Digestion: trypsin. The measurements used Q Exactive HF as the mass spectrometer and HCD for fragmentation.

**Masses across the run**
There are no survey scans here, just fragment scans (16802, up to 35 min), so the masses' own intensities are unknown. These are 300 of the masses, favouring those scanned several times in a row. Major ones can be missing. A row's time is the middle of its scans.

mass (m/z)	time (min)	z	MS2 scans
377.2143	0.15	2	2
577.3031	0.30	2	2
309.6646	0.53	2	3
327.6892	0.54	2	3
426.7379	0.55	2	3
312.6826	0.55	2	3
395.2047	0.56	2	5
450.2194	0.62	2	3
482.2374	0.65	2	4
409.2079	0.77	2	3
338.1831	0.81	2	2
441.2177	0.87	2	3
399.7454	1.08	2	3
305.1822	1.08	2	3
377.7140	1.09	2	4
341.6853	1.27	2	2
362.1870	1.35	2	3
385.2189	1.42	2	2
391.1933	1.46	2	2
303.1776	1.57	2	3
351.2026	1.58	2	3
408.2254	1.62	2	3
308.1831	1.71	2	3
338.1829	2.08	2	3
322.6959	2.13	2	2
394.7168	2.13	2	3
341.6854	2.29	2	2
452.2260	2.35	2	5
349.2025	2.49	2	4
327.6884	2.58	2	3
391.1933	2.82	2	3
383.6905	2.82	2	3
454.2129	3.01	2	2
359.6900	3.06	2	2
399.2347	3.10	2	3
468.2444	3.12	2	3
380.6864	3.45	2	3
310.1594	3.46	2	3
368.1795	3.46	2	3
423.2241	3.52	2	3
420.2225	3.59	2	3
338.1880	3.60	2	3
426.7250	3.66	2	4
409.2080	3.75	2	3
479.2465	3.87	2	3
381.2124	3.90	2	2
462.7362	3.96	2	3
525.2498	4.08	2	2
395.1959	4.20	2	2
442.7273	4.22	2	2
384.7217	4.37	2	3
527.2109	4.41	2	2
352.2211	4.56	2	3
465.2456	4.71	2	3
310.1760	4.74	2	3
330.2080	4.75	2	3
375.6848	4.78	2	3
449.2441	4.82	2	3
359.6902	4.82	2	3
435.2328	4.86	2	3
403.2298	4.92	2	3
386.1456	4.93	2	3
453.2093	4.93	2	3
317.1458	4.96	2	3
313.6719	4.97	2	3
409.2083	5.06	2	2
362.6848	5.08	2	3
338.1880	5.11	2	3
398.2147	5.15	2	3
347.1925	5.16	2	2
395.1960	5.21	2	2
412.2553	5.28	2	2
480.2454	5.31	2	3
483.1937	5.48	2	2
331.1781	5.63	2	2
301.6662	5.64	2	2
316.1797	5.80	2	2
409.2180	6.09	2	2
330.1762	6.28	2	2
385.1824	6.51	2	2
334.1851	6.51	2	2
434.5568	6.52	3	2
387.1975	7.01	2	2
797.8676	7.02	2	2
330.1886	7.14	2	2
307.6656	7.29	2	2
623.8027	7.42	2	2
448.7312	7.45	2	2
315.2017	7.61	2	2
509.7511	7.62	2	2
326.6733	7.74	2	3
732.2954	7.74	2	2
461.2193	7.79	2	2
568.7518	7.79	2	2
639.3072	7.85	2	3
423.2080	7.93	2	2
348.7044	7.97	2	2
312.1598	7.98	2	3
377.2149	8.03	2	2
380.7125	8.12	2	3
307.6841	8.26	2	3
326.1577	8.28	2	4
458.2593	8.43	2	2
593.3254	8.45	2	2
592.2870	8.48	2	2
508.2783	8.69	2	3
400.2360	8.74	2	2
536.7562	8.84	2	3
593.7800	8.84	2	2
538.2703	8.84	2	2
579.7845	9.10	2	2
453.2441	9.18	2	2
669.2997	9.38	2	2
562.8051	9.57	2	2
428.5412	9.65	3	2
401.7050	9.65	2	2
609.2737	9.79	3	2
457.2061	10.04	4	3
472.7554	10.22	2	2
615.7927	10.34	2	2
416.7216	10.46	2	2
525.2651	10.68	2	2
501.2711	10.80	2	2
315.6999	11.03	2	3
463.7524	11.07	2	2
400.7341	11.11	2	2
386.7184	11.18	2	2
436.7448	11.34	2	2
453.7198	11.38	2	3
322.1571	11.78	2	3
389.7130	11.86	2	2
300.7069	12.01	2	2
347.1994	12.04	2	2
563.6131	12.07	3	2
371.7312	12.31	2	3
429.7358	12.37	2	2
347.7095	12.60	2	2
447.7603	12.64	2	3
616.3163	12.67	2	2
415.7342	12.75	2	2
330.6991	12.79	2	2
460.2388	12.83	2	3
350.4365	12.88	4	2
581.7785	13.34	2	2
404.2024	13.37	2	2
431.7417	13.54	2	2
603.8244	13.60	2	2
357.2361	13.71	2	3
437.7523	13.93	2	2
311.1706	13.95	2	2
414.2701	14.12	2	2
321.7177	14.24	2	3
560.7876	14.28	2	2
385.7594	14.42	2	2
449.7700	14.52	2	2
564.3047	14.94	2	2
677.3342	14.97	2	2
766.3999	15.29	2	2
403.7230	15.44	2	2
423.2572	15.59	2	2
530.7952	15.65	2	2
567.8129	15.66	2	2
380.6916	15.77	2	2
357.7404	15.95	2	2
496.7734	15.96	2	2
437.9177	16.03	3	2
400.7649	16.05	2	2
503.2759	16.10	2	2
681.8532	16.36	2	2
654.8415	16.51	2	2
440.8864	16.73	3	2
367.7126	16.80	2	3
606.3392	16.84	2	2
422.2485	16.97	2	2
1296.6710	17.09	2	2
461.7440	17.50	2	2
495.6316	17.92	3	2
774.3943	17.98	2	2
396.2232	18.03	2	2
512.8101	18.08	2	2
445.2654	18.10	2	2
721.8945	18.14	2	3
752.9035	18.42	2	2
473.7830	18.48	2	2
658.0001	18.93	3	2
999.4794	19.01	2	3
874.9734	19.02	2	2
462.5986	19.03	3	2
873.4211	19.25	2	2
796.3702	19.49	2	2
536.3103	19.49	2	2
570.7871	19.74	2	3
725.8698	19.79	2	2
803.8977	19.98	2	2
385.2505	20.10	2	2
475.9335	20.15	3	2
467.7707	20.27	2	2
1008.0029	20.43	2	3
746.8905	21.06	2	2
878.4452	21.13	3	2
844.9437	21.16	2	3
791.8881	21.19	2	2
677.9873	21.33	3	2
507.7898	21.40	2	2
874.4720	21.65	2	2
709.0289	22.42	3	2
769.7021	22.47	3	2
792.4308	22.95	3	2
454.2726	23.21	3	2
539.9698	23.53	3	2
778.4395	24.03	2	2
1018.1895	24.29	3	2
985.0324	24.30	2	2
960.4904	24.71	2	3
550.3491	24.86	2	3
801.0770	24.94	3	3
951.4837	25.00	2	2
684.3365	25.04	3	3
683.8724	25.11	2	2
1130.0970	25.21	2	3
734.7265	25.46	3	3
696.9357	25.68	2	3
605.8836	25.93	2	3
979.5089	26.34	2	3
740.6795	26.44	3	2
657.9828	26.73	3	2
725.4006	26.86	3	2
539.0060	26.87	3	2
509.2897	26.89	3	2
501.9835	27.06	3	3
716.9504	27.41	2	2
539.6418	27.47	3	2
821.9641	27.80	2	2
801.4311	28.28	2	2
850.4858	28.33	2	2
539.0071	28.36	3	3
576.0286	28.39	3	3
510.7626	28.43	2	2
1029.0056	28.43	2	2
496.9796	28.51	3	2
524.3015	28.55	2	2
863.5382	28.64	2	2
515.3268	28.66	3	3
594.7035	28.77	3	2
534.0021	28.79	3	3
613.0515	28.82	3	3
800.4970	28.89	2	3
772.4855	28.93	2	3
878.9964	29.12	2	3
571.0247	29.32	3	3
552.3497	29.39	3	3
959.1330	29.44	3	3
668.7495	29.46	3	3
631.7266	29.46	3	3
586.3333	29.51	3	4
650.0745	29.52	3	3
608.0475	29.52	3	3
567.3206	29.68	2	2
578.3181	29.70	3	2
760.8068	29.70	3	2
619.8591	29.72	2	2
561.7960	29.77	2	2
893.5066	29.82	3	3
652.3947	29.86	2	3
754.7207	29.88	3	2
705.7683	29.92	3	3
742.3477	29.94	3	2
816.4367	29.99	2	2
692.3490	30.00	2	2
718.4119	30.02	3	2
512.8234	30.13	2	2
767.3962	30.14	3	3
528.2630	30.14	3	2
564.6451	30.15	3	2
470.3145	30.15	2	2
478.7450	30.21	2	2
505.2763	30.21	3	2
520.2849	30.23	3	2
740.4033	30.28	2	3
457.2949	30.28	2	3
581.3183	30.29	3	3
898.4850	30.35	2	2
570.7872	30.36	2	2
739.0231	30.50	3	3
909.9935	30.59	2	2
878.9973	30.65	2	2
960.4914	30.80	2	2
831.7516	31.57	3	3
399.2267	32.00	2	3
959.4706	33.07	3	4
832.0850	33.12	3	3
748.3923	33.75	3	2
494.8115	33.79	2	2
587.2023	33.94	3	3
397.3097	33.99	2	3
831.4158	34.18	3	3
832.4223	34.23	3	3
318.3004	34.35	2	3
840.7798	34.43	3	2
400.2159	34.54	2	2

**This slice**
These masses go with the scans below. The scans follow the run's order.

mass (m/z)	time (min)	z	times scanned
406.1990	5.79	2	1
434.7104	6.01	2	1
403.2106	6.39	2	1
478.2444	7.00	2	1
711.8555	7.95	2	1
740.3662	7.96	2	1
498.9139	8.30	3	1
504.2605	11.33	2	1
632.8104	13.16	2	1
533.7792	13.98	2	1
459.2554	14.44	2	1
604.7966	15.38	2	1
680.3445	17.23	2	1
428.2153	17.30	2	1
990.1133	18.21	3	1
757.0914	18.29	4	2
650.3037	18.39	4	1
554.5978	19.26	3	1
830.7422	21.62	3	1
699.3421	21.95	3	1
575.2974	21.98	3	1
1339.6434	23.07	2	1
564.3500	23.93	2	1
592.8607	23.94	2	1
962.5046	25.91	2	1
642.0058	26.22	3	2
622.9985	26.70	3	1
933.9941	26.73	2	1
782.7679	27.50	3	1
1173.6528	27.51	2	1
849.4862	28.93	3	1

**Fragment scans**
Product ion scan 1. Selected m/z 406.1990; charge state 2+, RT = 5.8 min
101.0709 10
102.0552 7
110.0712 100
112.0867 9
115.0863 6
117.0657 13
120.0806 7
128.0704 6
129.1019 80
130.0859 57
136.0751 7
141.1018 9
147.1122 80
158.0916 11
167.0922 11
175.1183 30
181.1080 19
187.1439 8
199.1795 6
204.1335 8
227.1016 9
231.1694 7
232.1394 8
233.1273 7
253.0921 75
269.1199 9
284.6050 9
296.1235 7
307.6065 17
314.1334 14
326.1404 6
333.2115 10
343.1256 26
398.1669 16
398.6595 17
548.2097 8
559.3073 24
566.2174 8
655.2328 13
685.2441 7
Explained peaks:
147.11 y1 +K
333.21 y3 +SV
559.31 y5 +PE
253.09 b2 +HD
566.22 b5 +PES
129.10 y1-18
130.09 y1-17
548.21 b5-18
227.10 int(PE)
296.12 int(PES-18)
314.13 int(PES)
102.06 immonium E
110.07 immonium H
Proposed peptide: HDPESVK (very high, 98%)

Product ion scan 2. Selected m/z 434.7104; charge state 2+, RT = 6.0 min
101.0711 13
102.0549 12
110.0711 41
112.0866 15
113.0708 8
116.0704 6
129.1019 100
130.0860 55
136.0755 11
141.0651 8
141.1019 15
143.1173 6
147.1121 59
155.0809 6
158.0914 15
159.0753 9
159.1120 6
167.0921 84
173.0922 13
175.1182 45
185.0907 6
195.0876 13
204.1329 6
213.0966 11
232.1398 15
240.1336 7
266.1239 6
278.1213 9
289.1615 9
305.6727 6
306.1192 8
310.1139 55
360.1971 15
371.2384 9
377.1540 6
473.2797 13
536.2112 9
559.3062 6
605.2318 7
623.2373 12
Compared with scan 1, this peptide measures about 57.02 Da heavier. Shared peaks include that scan's y1 and y5. Moved by the same mass: scan 1's b2 to 310.11, b5 to 623.24.
Explained peaks:
147.11 y1 +K
559.31 y5
310.11 b2 +H(cam)D
536.21 b4 +PE
623.24 b5 +S
129.10 y1-18
130.09 y1-17
605.23 b5-18
167.09 a1
102.05 immonium E
110.07 immonium H
Proposed peptide: H(cam)DPESVK (low, 55%); alternatively (cam)-HDPESVK (very low, 30%)
The doubt is over which residue is modified.

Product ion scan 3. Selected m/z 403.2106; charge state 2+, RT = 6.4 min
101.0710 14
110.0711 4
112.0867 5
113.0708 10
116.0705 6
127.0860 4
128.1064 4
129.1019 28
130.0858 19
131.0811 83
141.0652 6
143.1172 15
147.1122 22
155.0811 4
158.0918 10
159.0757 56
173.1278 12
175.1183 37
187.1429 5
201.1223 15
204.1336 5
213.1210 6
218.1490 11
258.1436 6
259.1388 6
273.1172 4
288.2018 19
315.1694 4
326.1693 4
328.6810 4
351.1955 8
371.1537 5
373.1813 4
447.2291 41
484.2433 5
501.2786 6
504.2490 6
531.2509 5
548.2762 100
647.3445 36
Explained peaks:
175.12 y1 +R
447.23 y4 +GNT
548.28 y5 +T
647.34 y6 +V
159.08 b2 +SA
258.14 b3 +V
158.09 y1-17
259.14 y2-17
373.18 y3-17
531.25 y5-17
315.17 y6-18^2
141.07 b2-18
131.08 a2
173.13 int(VT-28)
201.12 int(VT)
273.12 int(TGN)
112.09 immonium R-17
Proposed peptide: SAVTGNTR (very high, 99%)

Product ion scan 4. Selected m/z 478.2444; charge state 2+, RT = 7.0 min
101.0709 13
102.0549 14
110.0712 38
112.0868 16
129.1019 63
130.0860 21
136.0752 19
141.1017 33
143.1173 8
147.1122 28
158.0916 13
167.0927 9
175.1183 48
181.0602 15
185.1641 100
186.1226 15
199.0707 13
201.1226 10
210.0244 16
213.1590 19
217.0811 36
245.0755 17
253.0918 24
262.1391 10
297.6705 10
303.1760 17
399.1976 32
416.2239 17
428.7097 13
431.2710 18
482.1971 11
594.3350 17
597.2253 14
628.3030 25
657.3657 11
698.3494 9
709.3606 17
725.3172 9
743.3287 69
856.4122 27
Explained peaks:
147.11 y1 +K
262.14 y2 +D
399.20 y3 +H
628.30 y5 +TQ
743.33 y6 +D
856.41 y7 +L
428.71 y7^2
213.16 b2 +VL
129.10 y1-18
130.09 y1-17
725.32 y6-18
185.16 a2
199.07 int(DT-18)
217.08 int(DT)
253.09 int(HD)
482.20 int(DTQH)
101.07 immonium Q
110.07 immonium H
Proposed peptide: VLDTQHDK (very high, 99%)

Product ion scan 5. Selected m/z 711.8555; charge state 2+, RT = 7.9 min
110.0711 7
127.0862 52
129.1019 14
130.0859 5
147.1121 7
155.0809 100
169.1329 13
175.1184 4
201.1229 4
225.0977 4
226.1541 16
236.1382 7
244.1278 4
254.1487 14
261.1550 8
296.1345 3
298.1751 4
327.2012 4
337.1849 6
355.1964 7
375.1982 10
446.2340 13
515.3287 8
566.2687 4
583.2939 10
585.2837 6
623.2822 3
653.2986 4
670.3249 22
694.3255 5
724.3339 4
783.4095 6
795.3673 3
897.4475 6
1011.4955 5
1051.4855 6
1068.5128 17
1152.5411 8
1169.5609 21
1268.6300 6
Explained peaks:
147.11 y1 +K
261.16 y2 +N
375.20 y3 +N
446.23 y4 +A
583.29 y5 +H
670.32 y6 +S
783.41 y7 +I
897.45 y8 +N
1011.50 y9 +N
1068.51 y10 +G
1169.56 y11 +T
585.28 y11^2
1268.63 y12 +V
155.08 b2 +GP
254.15 b3 +V
355.20 b4 +T
129.10 y1-18
130.09 y1-17
244.13 y2-17
566.27 y5-17
653.30 y6-17
1051.49 y10-17
1152.54 y11-17
236.14 b3-18
337.18 b4-18
623.28 b7-17
127.09 a2
226.15 a3
327.20 a4
201.12 int(VT)
225.10 int(SH)
296.13 int(SHA)
298.18 int(PVT)
110.07 immonium H
Proposed peptide: GPVTGNNISHANNK (very high, 99%)

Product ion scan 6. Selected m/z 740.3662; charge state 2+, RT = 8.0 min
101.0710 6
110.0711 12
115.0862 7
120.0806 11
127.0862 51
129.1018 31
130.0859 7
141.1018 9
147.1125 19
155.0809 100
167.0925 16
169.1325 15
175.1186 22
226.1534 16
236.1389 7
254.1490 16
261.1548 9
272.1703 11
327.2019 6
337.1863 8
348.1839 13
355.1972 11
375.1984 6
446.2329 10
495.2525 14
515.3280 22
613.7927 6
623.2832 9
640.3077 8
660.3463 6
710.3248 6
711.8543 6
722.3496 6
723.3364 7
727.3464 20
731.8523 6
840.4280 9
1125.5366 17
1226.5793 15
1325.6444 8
Compared with scan 5, this peptide measures about 57.02 Da heavier. Shared peaks include that scan's b2, b3, b4, y1, y2, y3 and y4. Moved by the same mass, divided by the ion's charge: scan 5's y6 to 727.35, y10 to 1125.54, y11 to 1226.58, y11^2 to 613.79, y12 to 1325.64.
Explained peaks:
147.11 y1 +K
261.15 y2 +N
375.20 y3 +N
446.23 y4 +A
727.35 y6 +SH(cam)
1125.54 y10
1226.58 y11 +T
613.79 y11^2
1325.64 y12 +V
711.85 y13^2 +P
155.08 b2 +GP
254.15 b3 +V
355.20 b4 +T
640.31 b7 +GNN
840.43 b9 +IS
129.10 y1-18
130.09 y1-17
710.32 y6-17
236.14 b3-18
337.19 b4-18
623.28 b7-17
127.09 a2
226.15 a3
327.20 a4
731.85 prec-17^2
110.07 immonium H
Proposed peptide: GPVTGNNISH(cam)ANNK (moderate, 70%); alternatively something else (very low, 30%)

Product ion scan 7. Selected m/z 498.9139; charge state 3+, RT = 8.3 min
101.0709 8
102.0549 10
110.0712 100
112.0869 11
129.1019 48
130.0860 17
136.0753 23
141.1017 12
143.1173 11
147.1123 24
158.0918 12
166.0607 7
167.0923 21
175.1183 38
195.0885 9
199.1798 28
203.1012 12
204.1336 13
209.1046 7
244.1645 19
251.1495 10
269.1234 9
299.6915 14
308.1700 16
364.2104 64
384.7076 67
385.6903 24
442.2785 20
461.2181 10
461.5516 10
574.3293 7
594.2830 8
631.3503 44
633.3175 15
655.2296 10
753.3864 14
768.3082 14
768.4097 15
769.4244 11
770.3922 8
Explained peaks:
175.12 y1 +R
442.28 y4 +PIG
299.69 y5^2 +R
364.21 y6^2 +E
594.28 y10^2
308.17 b2 +(cam)-IH
768.31 b6
158.09 y1-17
143.12 a1
102.05 immonium E
110.07 immonium H
112.09 immonium R-17
Proposed peptide: (cam)-IHSEEDERPIGR (very low, 30%); alternatively IH(cam)SEEDERPIGR (very low, 10%); alternatively something else (low, 60%)
The doubt is over which residue is modified.

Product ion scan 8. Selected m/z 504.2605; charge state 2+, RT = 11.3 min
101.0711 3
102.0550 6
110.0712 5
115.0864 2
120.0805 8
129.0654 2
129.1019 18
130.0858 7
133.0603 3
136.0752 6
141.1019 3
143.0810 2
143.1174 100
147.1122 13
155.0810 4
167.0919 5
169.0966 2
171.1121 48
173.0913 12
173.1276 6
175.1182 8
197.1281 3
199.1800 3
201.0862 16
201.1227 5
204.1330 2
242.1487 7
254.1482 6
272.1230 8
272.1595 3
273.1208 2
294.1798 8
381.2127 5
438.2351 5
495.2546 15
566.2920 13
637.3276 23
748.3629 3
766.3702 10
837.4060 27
Explained peaks:
147.11 y1 +K
294.18 y2 +F
381.21 y3 +S
438.24 y4 +G
495.25 y5 +G
566.29 y6 +A
637.33 y7 +A
766.37 y8 +E
837.41 y9 +A
171.11 b2 +AV
242.15 b3 +A
129.10 y1-18
130.09 y1-17
748.36 y8-18
143.12 a2
101.07 int(AG-28)
115.09 int(AA-28)
129.07 int(AG)
143.08 int(AA)
173.09 int(AE-28)
201.09 int(AE)
272.12 int(AEA)
273.12 int(AGGS)
102.06 immonium E
120.08 immonium F
Proposed peptide: AVAEAAGGSFK (very high, 99%)

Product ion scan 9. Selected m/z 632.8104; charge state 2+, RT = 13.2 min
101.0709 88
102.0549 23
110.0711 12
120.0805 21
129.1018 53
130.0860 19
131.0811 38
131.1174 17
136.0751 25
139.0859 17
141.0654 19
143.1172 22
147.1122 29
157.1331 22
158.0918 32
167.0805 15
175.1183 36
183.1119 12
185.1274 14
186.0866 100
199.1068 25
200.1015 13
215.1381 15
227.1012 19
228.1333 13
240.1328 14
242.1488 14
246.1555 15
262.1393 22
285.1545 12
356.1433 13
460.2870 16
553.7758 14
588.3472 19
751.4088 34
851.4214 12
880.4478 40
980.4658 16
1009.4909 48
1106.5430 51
Explained peaks:
175.12 y1 +R
246.16 y2 +A
460.29 y4 +TI
588.35 y5 +Q
751.41 y6 +Y
880.45 y7 +E
1009.49 y8 +E
1106.54 y9 +P
553.78 y9^2
158.09 y1-17
131.08 a1
228.13 a2
356.14 int(PEE)
101.07 immonium Q
102.05 immonium E
136.08 immonium Y
Proposed peptide: (cam)-TPEEYQTIAR (high, 85%); alternatively something else (very low, 15%)

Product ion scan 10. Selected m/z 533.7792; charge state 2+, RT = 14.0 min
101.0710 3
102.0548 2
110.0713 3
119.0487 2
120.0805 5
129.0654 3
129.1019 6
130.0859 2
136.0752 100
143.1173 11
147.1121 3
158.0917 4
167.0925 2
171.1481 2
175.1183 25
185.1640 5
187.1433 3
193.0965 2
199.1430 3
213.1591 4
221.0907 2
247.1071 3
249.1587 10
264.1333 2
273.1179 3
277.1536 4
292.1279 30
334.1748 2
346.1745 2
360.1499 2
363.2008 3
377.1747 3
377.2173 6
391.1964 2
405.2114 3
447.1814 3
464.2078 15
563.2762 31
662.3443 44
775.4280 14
Explained peaks:
175.12 y1 +R
377.17 y3 +SD
464.21 y4 +S
563.28 y5 +V
662.34 y6 +V
775.43 y7 +I
129.07 b2 +AG
292.13 b3 +Y
405.21 b4 +I
158.09 y1-17
273.12 y2-17
360.15 y3-17
447.18 y4-17
101.07 a2
264.13 a3
377.22 a4
171.15 int(VV-28)
185.16 int(IV-28)
193.10 int(GY-28)
199.14 int(VV)
213.16 int(IV)
221.09 int(GY)
249.16 int(YI-28)
277.15 int(YI)
334.17 int(GYI)
136.08 immonium Y
Proposed peptide: AGYIVVSSDR (very high, 99%)

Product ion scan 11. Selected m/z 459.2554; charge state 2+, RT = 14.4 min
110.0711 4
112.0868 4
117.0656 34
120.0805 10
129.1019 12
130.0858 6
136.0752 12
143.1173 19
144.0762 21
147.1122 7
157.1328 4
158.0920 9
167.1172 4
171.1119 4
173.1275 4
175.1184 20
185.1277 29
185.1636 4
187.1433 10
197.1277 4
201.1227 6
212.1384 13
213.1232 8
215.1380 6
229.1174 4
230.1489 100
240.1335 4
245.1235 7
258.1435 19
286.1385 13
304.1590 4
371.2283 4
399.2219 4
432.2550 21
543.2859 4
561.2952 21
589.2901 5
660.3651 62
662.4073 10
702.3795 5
Explained peaks:
175.12 y1 +R
432.26 y4 +GLS
561.30 y5 +E
660.37 y6 +V
258.14 b2 +(cam)-SI
158.09 y1-17
245.12 y2-17
240.13 b2-18
117.07 a1
230.15 a2
143.12 int(GL-28)
171.11 int(GL)
173.13 int(LS-28)
201.12 int(LS)
229.12 int(VE)
286.14 int(VEG)
399.22 int(IVEG)
112.09 immonium R-17
Proposed peptide: (cam)-SIVEGLSR (moderate, 70%); alternatively something else (very low, 30%)

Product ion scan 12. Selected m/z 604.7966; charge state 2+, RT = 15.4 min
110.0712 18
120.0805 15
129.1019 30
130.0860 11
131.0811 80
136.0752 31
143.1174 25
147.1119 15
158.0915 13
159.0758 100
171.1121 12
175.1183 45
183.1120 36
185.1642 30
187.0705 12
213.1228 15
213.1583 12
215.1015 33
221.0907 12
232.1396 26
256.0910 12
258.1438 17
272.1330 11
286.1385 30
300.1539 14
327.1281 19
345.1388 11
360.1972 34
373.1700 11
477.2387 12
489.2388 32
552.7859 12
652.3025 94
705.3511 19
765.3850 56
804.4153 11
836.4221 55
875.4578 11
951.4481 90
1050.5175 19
Explained peaks:
175.12 y1 +R
360.20 y3 +AN
489.24 y4 +E
652.30 y5 +Y
765.39 y6 +L
836.42 y7 +A
951.45 y8 +D
1050.52 y9 +V
159.08 b2 +SA
258.14 b3 +V
373.17 b4 +D
158.09 y1-17
272.13 y2-17
131.08 a2
143.12 int(AV-28)
171.11 int(AV)
187.07 int(DA)
215.10 int(VD)
286.14 int(AVD)
300.15 int(DAL)
136.08 immonium Y
Proposed peptide: SAVDALYEANR (very high, 99%)

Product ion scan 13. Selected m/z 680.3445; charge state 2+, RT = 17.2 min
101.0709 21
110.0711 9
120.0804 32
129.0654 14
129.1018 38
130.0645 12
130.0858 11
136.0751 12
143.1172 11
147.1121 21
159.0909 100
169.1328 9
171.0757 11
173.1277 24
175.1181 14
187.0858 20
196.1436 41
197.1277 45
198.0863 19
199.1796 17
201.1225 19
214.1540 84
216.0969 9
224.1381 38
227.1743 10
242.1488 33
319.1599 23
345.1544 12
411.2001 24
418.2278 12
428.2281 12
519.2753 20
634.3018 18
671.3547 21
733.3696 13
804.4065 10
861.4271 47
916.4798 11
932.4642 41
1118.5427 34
Explained peaks:
147.11 y1 +K
319.16 y3 +GD
418.23 y4 +V
519.28 y5 +T
634.30 y6 +D
733.37 y7 +V
804.41 y8 +A
861.43 y9 +G
932.46 y10 +A
1118.54 y11 +W
242.15 b2 +QL
428.23 b3 +W
129.10 y1-18
130.09 y1-17
224.14 b2-18
411.20 b3-17
101.07 a1
214.15 a2
129.07 int(AG)
173.13 int(TV-28)
201.12 int(TV)
159.09 immonium W
Proposed peptide: QLWAGAVDTVGDK (very high, 99%)

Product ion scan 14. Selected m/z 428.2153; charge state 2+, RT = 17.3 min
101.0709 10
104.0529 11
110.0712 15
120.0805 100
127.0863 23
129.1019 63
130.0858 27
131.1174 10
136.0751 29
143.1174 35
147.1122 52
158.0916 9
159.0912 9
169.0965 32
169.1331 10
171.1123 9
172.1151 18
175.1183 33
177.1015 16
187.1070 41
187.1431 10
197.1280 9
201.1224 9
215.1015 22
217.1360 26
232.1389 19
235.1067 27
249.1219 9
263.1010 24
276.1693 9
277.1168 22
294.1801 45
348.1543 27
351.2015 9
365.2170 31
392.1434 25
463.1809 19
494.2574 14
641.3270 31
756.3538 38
Explained peaks:
147.11 y1 +K
294.18 y2 +F
365.22 y3 +A
494.26 y4 +E
641.33 y5 +F
756.35 y6 +D
215.10 b2 +VD
129.10 y1-18
130.09 y1-17
276.17 y2-18
187.11 a2
235.11 int(DF-28)
249.12 int(FE-28)
263.10 int(DF)
277.12 int(FE)
348.15 int(FEA)
392.14 int(DFE)
463.18 int(DFEA)
120.08 immonium F
Proposed peptide: VDFEAFK (very high, 99%)

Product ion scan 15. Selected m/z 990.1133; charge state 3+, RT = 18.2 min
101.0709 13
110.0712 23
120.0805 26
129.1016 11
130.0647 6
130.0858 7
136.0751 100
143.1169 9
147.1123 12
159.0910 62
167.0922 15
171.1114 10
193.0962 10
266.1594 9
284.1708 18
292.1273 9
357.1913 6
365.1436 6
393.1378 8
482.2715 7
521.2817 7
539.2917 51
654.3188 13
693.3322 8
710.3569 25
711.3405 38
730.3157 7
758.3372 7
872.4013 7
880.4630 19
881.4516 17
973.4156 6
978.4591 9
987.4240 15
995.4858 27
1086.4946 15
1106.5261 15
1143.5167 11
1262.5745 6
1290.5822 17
Explained peaks:
147.11 y1 +K
284.17 y2 +H
482.27 y4 +PT
539.29 y5 +G
710.36 y7 +GN
880.46 y9 +GI
171.11 b2 +LG
357.19 b3 +W
872.40 b7
987.42 b8 +D
129.10 y1-18
130.09 y1-17
266.16 y2-18
521.28 y5-18
693.33 y7-17
143.12 a2
292.13 int(QY)
101.07 immonium Q
110.07 immonium H
120.08 immonium F
136.08 immonium Y
159.09 immonium W
Proposed peptide: LGWSQYHDTGFYGNGYQNGIGNGPTHK (high, 90%)

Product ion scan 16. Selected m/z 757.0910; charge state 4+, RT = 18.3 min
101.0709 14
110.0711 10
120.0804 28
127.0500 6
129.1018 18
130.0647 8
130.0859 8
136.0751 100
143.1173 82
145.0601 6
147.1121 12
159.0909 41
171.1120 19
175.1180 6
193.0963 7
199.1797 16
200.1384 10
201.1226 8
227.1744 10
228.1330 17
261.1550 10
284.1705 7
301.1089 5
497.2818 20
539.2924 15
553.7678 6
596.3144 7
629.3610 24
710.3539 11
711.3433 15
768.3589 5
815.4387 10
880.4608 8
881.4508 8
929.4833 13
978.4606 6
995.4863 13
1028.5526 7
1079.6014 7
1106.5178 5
Explained peaks:
147.11 y1 +K
284.17 y2 +H
539.29 y5 +GPT
710.35 y7 +GN
880.46 y9 +GI
171.11 b1 +(cam)-L
228.13 b2 +G
129.10 y1-18
130.09 y1-17
143.12 a1
200.14 a2
101.07 immonium Q
110.07 immonium H
120.08 immonium F
136.08 immonium Y
159.09 immonium W
Proposed peptide: (cam)-LGWSQYHDTGFYGNGYQNGIGNGPTHK (very low, 20%); alternatively LGWSQYH(cam)DTGFYGNGYQNGIGNGPTHK (very low, 10%); alternatively something else (moderate, 70%)
The doubt is over which residue is modified.

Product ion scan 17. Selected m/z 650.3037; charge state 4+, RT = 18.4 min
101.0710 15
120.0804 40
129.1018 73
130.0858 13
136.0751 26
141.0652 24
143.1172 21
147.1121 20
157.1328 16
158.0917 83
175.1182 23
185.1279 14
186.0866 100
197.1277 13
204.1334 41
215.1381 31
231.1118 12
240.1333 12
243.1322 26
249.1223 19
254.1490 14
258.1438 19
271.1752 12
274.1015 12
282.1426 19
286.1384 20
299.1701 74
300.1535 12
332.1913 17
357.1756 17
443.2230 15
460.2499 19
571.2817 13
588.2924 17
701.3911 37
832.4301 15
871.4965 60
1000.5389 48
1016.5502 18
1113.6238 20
Explained peaks:
147.11 y1 +K
204.13 y2 +G
300.15 b2 +(cam)-EI
357.18 b3 +G
129.10 y1-18
130.09 y1-17
282.14 b2-18
120.08 immonium F
136.08 immonium Y
Proposed peptide: (cam)-EIGYVHSDMGFDANSC(cam)AVLSAIGK (very low, 20%); alternatively EIGYVH(cam)SDMGFDANSC(cam)AVLSAIGK (very low, 10%); alternatively something else (moderate, 70%)
The doubt is over which residue is modified.

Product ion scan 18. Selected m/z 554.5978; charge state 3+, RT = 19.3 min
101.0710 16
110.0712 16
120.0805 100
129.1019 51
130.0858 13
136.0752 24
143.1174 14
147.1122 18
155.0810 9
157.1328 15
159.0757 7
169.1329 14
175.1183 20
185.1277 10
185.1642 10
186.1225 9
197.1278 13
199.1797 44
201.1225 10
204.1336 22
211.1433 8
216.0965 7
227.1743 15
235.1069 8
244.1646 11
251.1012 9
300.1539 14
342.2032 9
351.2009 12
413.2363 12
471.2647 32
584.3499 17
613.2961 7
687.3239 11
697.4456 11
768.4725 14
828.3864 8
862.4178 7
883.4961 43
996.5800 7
Explained peaks:
147.11 y1 +K
204.13 y2 +G
351.20 y3 +F
613.30 y5 +DF
828.39 y7 +SQ
687.32 b7
129.10 y1-18
130.09 y1-17
186.12 y2-18
101.07 immonium Q
120.08 immonium F
Proposed peptide: TDKGAVDFSQDFFGK (high, 90%)

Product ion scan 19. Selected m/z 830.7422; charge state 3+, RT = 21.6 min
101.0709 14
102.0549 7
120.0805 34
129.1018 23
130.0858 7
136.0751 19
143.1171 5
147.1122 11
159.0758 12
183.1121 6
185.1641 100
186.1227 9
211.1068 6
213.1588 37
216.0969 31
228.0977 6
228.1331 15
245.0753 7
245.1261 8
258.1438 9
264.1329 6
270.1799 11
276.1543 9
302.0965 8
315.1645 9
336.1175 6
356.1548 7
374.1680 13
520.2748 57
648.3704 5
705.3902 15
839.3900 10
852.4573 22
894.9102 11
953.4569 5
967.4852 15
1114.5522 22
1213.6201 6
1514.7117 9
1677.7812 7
Explained peaks:
147.11 y1 +K
276.15 y2 +E
520.27 y4 +PF
648.37 y5 +K
705.39 y6 +G
852.46 y7 +F
967.49 y8 +D
1114.55 y9 +F
1213.62 y10 +V
1514.71 y13 +GDE
1677.78 y14 +Y
839.39 y14^2
213.16 b2 +VL
270.18 b3 +G
129.10 y1-18
130.09 y1-17
258.14 y2-18
894.91 y15-17^2
185.16 a2
159.08 int(GT)
186.12 int(GK)
216.10 int(SQ)
228.13 int(QV)
245.08 int(DE)
245.13 int(PF)
302.10 int(GDE)
315.16 int(SQV)
336.12 int(YGD)
374.17 int(PFE)
101.07 immonium Q
102.05 immonium E
120.08 immonium F
136.08 immonium Y
Proposed peptide: VLGTSQVQYGDEVFDFGKPFEK (very high, 99%)

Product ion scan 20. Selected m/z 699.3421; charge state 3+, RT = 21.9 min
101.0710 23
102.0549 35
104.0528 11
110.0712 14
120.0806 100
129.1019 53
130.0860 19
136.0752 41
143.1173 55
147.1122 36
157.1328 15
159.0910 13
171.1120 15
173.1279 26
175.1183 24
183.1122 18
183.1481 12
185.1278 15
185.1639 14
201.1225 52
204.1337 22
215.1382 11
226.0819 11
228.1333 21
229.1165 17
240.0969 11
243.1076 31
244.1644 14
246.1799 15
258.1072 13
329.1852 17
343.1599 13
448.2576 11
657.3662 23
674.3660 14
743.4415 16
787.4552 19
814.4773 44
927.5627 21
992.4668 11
Explained peaks:
147.11 y1 +K
246.18 y2 +V
448.26 y4 +AM
201.12 b2 +IS
129.10 y1-18
130.09 y1-17
183.11 b2-18
173.13 a2
101.07 immonium Q
102.05 immonium E
104.05 immonium M
110.07 immonium H
120.08 immonium F
136.08 immonium Y
Proposed peptide: ISEQEYFDHGVLMVAMVK (low, 60%); alternatively something else (low, 40%)

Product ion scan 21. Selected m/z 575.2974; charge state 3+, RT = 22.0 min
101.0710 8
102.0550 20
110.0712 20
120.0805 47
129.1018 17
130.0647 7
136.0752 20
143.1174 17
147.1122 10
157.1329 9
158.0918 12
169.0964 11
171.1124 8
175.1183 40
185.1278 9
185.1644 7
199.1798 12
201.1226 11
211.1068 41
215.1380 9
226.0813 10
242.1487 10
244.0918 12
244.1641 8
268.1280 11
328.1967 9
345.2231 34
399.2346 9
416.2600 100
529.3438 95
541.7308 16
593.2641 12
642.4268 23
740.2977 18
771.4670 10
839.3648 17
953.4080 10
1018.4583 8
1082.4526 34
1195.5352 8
Explained peaks:
175.12 y1 +R
345.22 y3 +GL
416.26 y4 +A
529.34 y5 +I
642.43 y6 +L
771.47 y7 +E
211.11 b2 +LN(-nh3)
268.13 b3 +G
593.26 b6 +STH
740.30 b7 +M(ox)
839.36 b8 +V
953.41 b9 +N
1082.45 b10 +E
541.73 b10^2
1195.54 b11 +L
158.09 y1-17
328.20 y3-17
399.23 y4-17
1018.46 b10-64
143.12 int(GL-28)
157.13 int(IA-28)
171.11 int(GL)
185.13 int(IA)
226.08 int(NE-18)
242.15 int(IAG)
244.09 int(NE)
102.06 immonium E
110.07 immonium H
Proposed peptide: LN(-nh3)GSTHM(ox)VNELIAGLR (moderate, 75%); alternatively something else (very low, 25%)

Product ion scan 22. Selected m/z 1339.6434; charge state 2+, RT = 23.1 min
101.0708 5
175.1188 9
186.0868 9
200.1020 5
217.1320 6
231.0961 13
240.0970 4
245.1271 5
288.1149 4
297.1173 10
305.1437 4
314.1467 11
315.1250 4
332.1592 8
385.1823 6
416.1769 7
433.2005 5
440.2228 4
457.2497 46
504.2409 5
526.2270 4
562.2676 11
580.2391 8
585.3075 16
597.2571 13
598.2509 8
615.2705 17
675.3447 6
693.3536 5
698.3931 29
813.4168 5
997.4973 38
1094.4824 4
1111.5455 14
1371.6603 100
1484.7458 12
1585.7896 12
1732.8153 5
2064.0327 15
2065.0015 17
Explained peaks:
175.12 y1 +R
457.25 y4 +PNA
585.31 y5 +Q
698.39 y6 +I
813.42 y7 +D
997.50 y9 +PS
1111.55 y10 +N
1371.66 y12 +PY
1484.75 y13 +L
1585.79 y14 +T
2064.03 y18
231.10 b2 +TE
288.11 b3 +G
416.18 b4 +Q
615.27 b6 +QA
440.22 y4-17
526.23 b5-18
597.26 b6-18
598.25 b6-17
186.09 int(GQ)
200.10 int(QA)
217.13 int(PF-28)
245.13 int(PF)
314.15 int(GQQ)
332.16 int(PFS)
385.18 int(GQQA)
693.35 int(PFSFTL)
101.07 immonium Q
Proposed peptide: TEGQQAPFSFTLPYNPSDIQPNAR (very high, 99%)

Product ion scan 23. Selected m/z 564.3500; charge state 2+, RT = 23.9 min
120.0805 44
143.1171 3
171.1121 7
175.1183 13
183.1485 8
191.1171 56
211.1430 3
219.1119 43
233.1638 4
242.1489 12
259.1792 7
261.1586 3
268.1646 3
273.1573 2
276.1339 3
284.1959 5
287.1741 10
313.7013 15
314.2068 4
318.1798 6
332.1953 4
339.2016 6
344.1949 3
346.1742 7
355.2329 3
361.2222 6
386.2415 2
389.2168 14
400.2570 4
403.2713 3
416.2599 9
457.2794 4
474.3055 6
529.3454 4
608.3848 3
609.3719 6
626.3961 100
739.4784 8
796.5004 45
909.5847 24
Explained peaks:
175.12 y1 +R
416.26 y4 +GAI
529.35 y5 +I
626.40 y6 +P
313.70 y6^2
739.48 y7 +L
796.50 y8 +G
909.58 y9 +L
219.11 b2 +AF
332.20 b3 +L
389.22 b4 +G
609.37 y6-17
191.12 a2
361.22 a4
143.12 int(LG-28)
171.11 int(LG)
183.15 int(LP-28)
211.14 int(LP)
233.16 int(FL-28)
242.15 int(IGA)
261.16 int(FL)
268.16 int(GLP)
284.20 int(LGL)
318.18 int(FLG)
339.20 int(PIGA)
355.23 int(IGAI)
120.08 immonium F
Proposed peptide: AFLGLPIGAIR (very high, 99%)

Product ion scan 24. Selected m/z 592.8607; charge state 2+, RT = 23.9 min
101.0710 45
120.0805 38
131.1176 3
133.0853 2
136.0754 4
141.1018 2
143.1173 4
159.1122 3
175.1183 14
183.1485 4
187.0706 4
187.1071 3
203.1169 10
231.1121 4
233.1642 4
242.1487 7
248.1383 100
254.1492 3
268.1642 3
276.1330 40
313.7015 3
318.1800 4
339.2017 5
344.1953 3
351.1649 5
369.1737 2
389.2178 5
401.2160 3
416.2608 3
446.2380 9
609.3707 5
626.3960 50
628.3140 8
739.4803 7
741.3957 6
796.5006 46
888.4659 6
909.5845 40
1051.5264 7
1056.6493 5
Against scan 23, this peptide measures about 57.02 Da heavier. The peaks in common include that scan's y1, y4, y6, y6^2, y7, y8 and y9. Shifted by that mass: that scan's b2 to 276.13, b3 to 389.22, b4 to 446.24.
Explained peaks:
175.12 y1 +R
416.26 y4 +GAI
626.40 y6 +PI
313.70 y6^2
739.48 y7 +L
796.50 y8 +G
909.58 y9 +L
1056.65 y10 +F
276.13 b2 +(cam)-AF
389.22 b3 +L
446.24 b4 +G
609.37 y6-17
101.07 a1
248.14 a2
242.15 int(IGA)
268.16 int(GLP)
318.18 int(FLG)
339.20 int(PIGA)
120.08 immonium F
Proposed peptide: (cam)-AFLGLPIGAIR (high, 85%); alternatively something else (very low, 15%)

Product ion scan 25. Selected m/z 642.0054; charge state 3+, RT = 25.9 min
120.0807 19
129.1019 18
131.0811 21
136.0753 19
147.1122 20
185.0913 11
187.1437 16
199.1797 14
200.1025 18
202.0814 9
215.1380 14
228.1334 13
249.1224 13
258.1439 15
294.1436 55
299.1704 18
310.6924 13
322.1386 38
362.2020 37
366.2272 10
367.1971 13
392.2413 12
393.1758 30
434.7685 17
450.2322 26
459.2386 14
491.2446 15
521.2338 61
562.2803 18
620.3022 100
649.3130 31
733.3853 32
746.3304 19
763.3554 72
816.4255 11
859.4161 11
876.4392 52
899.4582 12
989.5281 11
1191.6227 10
Explained peaks:
147.11 y1 +K
362.20 y3 +SQ
491.24 y4 +E
562.28 y5 +A
649.31 y6 +S
763.36 y7 +N
876.44 y8 +I
989.53 y9 +L
1191.62 y11 +TT
322.14 b2 +(cam)-TY
393.18 b3 +A
521.23 b4 +Q
620.30 b5 +V
733.39 b6 +I
129.10 y1-18
258.14 y2-17
746.33 y7-17
859.42 y8-17
816.43 b7-18
131.08 a1
294.14 a2
187.14 int(IT-28)
200.10 int(AQ)
202.08 int(NS)
215.14 int(IT)
228.13 int(QV)
299.17 int(AQV)
136.08 immonium Y
Proposed peptide: (cam)-TYAQVITTLINSAESQK (moderate, 70%); alternatively something else (very low, 30%)

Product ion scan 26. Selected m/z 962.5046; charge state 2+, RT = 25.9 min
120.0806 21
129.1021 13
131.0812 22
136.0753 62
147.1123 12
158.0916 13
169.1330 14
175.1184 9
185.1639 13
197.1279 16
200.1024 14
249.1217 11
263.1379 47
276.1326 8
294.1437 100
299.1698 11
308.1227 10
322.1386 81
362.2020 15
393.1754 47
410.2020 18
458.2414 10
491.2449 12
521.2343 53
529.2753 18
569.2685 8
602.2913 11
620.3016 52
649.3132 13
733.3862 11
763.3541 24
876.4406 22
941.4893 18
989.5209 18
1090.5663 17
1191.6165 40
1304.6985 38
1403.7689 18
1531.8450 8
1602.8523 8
Explained peaks:
147.11 y1 +K
362.20 y3 +SQ
491.24 y4 +E
649.31 y6 +SA
763.35 y7 +N
876.44 y8 +I
989.52 y9 +L
1090.57 y10 +T
1191.62 y11 +T
1304.70 y12 +I
1403.77 y13 +V
1602.85 y15 +AQ
322.14 b2 +(cam)-TY
393.18 b3 +A
521.23 b4 +Q
620.30 b5 +V
733.39 b6 +I
129.10 y1-18
602.29 b5-18
131.08 a1
294.14 a2
200.10 int(AQ)
299.17 int(AQV)
136.08 immonium Y
Proposed peptide: (cam)-TYAQVITTLINSAESQK (moderate, 65%); alternatively something else (very low, 35%)

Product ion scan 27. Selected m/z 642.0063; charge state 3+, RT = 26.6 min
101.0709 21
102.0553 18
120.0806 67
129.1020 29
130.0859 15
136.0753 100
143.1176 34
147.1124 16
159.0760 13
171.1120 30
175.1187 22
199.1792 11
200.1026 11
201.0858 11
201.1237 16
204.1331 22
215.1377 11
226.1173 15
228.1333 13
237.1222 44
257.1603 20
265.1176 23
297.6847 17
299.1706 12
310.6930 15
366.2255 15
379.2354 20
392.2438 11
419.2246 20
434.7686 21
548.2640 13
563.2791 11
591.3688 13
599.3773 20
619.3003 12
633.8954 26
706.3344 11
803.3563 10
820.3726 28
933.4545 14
Explained peaks:
147.11 y1 +K
548.26 y4 +E(cam)SQ
619.30 y5 +A
706.33 y6 +S
820.37 y7 +N
933.45 y8 +I
265.12 b2 +TY
563.28 b5 +AQV
129.10 y1-18
130.09 y1-17
257.16 y2-18
803.36 y7-17
237.12 a2
299.17 int(AQV)
101.07 immonium Q
136.08 immonium Y
Proposed peptide: TYAQVITTLINSAE(cam)SQK (low, 40%); alternatively something else (low, 60%)

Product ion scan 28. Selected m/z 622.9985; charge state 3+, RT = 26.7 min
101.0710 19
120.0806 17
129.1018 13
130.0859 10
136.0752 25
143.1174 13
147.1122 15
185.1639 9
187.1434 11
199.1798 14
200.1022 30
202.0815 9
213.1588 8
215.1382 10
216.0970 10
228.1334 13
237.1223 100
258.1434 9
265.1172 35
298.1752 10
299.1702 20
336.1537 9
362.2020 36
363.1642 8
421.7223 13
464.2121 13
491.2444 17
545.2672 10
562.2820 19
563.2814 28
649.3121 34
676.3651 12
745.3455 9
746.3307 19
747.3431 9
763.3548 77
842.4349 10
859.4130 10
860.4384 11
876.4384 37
Explained peaks:
147.11 y1 +K
362.20 y3 +SQ
491.24 y4 +E
562.28 y5 +A
649.31 y6 +S
763.35 y7 +N
876.44 y8 +I
265.12 b2 +TY
336.15 b3 +A
464.21 b4 +Q
563.28 b5 +V
676.37 b6 +I
129.10 y1-18
130.09 y1-17
258.14 y2-17
745.35 y7-18
746.33 y7-17
859.41 y8-17
545.27 b5-18
237.12 a2
185.16 int(VI-28)
187.14 int(IT-28)
200.10 int(AQ)
202.08 int(NS)
213.16 int(VI)
215.14 int(IT)
216.10 int(SQ)
228.13 int(QV)
299.17 int(AQV)
363.16 int(YAQ)
101.07 immonium Q
136.08 immonium Y
Proposed peptide: TYAQVITTLINSAESQK (very high, 99%)

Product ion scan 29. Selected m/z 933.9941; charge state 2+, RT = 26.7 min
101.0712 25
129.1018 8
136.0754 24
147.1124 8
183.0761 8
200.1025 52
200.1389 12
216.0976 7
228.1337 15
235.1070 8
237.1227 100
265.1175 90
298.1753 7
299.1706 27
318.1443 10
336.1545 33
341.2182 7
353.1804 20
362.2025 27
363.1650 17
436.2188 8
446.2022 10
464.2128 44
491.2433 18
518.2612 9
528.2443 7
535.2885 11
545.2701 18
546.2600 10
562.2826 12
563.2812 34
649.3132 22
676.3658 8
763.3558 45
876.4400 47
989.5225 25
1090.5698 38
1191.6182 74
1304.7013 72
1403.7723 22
Same neutral mass as scan 28, in a different charge state and at about the same time. Recurring here: that scan's b6, y1, y3, y4, y5, y6, y7 and y8.
Explained peaks:
147.11 y1 +K
362.20 y3 +SQ
491.24 y4 +E
562.28 y5 +A
649.31 y6 +S
763.36 y7 +N
876.44 y8 +I
989.52 y9 +L
1090.57 y10 +T
1191.62 y11 +T
1304.70 y12 +I
1403.77 y13 +V
265.12 b2 +TY
336.15 b3 +A
464.21 b4 +Q
563.28 b5 +V
676.37 b6 +I
129.10 y1-18
318.14 b3-18
446.20 b4-18
545.27 b5-18
546.26 b5-17
237.12 a2
436.22 a4
535.29 a5
200.10 int(AQ)
200.14 int(QV-28)
216.10 int(SQ)
228.13 int(QV)
235.11 int(YA)
299.17 int(AQV)
341.22 int(QVI)
363.17 int(YAQ)
101.07 immonium Q
136.08 immonium Y
Proposed peptide: TYAQVITTLINSAESQK (very high, 99%)

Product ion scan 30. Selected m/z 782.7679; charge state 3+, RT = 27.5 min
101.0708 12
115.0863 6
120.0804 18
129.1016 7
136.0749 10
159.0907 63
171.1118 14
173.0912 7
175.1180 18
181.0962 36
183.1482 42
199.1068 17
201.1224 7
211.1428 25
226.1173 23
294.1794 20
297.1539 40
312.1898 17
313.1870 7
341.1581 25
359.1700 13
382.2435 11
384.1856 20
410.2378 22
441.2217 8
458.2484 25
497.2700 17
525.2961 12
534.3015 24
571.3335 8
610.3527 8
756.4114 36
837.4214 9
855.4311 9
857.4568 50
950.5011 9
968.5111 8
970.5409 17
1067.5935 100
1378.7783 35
Explained peaks:
175.12 y1 +R
458.25 y3 +PW
571.33 y4 +L
756.41 y6 +GQ
857.46 y7 +T
970.54 y8 +L
1067.59 y9 +P
534.30 y9^2
1378.78 y12 +PTL
173.09 b2 +AT
359.17 b3 +W
855.43 b8
968.51 b9 +I
441.22 y3-17
525.30 y9-18^2
341.16 b3-18
837.42 b8-18
950.50 b9-18
171.11 int(PT-28)
181.10 int(PT-18)
183.15 int(IP-28)
199.11 int(PT)
201.12 int(LS)
211.14 int(IP)
226.12 int(PQ)
294.18 int(IPT-18)
297.15 int(PQA)
312.19 int(IPT)
313.19 int(QAI)
384.19 int(SPQA)
410.24 int(PQAI)
497.27 int(PLTGQ)
610.35 int(PLTGQL)
101.07 immonium Q
159.09 immonium W
Proposed peptide: ATWLSPQAIPTLPLTGQLPWR (very high, 99%)

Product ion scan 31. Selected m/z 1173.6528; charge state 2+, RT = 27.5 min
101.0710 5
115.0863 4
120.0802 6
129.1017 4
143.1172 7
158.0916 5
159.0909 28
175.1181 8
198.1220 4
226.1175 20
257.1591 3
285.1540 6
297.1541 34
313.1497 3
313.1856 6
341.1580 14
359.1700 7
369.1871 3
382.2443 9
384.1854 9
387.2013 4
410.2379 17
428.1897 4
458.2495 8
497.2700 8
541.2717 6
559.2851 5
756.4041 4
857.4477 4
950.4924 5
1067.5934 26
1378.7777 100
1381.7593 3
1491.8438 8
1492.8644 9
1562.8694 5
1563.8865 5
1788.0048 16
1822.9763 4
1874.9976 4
The same neutral mass as scan 30, in a different charge state and at about the same time. The peaks in common include scan 30's b3, y1, y3, y6, y9 and y12.
Explained peaks:
175.12 y1 +R
458.25 y3 +PW
756.40 y6 +GQL
1067.59 y9 +PLT
1378.78 y12 +PTL
1788.00 y16
359.17 b3 +ATW
559.29 b5 +LS
158.09 y1-17
341.16 b3-18
541.27 b5-18
198.12 int(PQ-28)
226.12 int(PQ)
297.15 int(PQA)
313.15 int(SPQ)
313.19 int(QAI)
369.19 int(WLS-18)
384.19 int(SPQA)
387.20 int(WLS)
410.24 int(PQAI)
497.27 int(PLTGQ)
101.07 immonium Q
159.09 immonium W
Proposed peptide: ATWLSPQAIPTLPLTGQLPWR (high, 90%)

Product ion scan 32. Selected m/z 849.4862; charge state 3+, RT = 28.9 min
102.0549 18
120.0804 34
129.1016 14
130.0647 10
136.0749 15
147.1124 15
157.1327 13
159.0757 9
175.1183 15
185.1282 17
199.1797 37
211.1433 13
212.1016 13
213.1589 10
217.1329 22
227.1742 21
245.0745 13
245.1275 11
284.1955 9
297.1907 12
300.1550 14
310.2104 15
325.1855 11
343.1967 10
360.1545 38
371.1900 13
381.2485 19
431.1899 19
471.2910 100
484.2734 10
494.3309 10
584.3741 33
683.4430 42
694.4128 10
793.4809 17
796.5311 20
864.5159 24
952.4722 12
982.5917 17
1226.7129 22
Explained peaks:
147.11 y1 +K
471.29 y5
584.37 y6 +L
683.44 y7 +V
796.53 y8 +I
982.59 y10 +DA
1226.71 y12 +PF
227.17 b2 +LL
484.27 b5 +ADA
694.41 b7 +PL
793.48 b8 +V
864.52 b9 +A
129.10 y1-18
199.18 a2
157.13 int(LA-28)
185.13 int(LA)
211.14 int(PL)
212.10 int(PGG)
213.16 int(LV)
217.13 int(PF-28)
245.07 int(DE)
245.13 int(PF)
284.20 int(LVA)
300.16 int(LAD)
310.21 int(PLV)
325.19 int(LPGG)
360.15 int(PFD)
371.19 int(LADA)
381.25 int(APLV)
431.19 int(PFDA)
494.33 int(PLVAI)
102.05 immonium E
120.08 immonium F
Proposed peptide: LLADAPLVAIVDEPFDAIVLPGGLK (very high, 99%)

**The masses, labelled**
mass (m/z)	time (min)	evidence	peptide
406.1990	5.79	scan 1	HDPESVK
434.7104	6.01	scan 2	H(cam)DPESVK (site uncertain)
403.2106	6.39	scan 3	SAVTGNTR
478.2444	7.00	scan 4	VLDTQHDK
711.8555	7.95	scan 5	GPVTGNNISHANNK
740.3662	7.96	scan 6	GPVTGNNISH(cam)ANNK (uncertain)
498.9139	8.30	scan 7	(cam)-IHSEEDERPIGR (only a guess)
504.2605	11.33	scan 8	AVAEAAGGSFK
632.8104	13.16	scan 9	(cam)-TPEEYQTIAR
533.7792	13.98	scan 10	AGYIVVSSDR
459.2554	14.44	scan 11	(cam)-SIVEGLSR (uncertain)
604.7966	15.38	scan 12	SAVDALYEANR
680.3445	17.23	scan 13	QLWAGAVDTVGDK
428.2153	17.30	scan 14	VDFEAFK
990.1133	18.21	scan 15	LGWSQYHDTGFYGNGYQNGIGNGPTHK
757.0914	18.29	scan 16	(cam)-LGWSQYHDTGFYGNGYQNGIGNGPTHK (only a guess)
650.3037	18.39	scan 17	(cam)-EIGYVHSDMGFDANSC(cam)AVLSAIGK (only a guess)
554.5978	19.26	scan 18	TDKGAVDFSQDFFGK
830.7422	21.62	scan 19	VLGTSQVQYGDEVFDFGKPFEK
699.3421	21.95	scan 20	ISEQEYFDHGVLMVAMVK (uncertain)
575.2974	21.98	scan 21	LN(-nh3)GSTHM(ox)VNELIAGLR (uncertain)
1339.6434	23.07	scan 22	TEGQQAPFSFTLPYNPSDIQPNAR
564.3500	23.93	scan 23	AFLGLPIGAIR
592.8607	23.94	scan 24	(cam)-AFLGLPIGAIR
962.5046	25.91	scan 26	(cam)-TYAQVITTLINSAESQK (uncertain)
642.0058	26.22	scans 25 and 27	(cam)-TYAQVITTLINSAESQK (uncertain)
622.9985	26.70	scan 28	TYAQVITTLINSAESQK
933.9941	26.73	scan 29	TYAQVITTLINSAESQK
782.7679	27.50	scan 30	ATWLSPQAIPTLPLTGQLPWR
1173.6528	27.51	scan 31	ATWLSPQAIPTLPLTGQLPWR
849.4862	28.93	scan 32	LLADAPLVAIVDEPFDAIVLPGGLK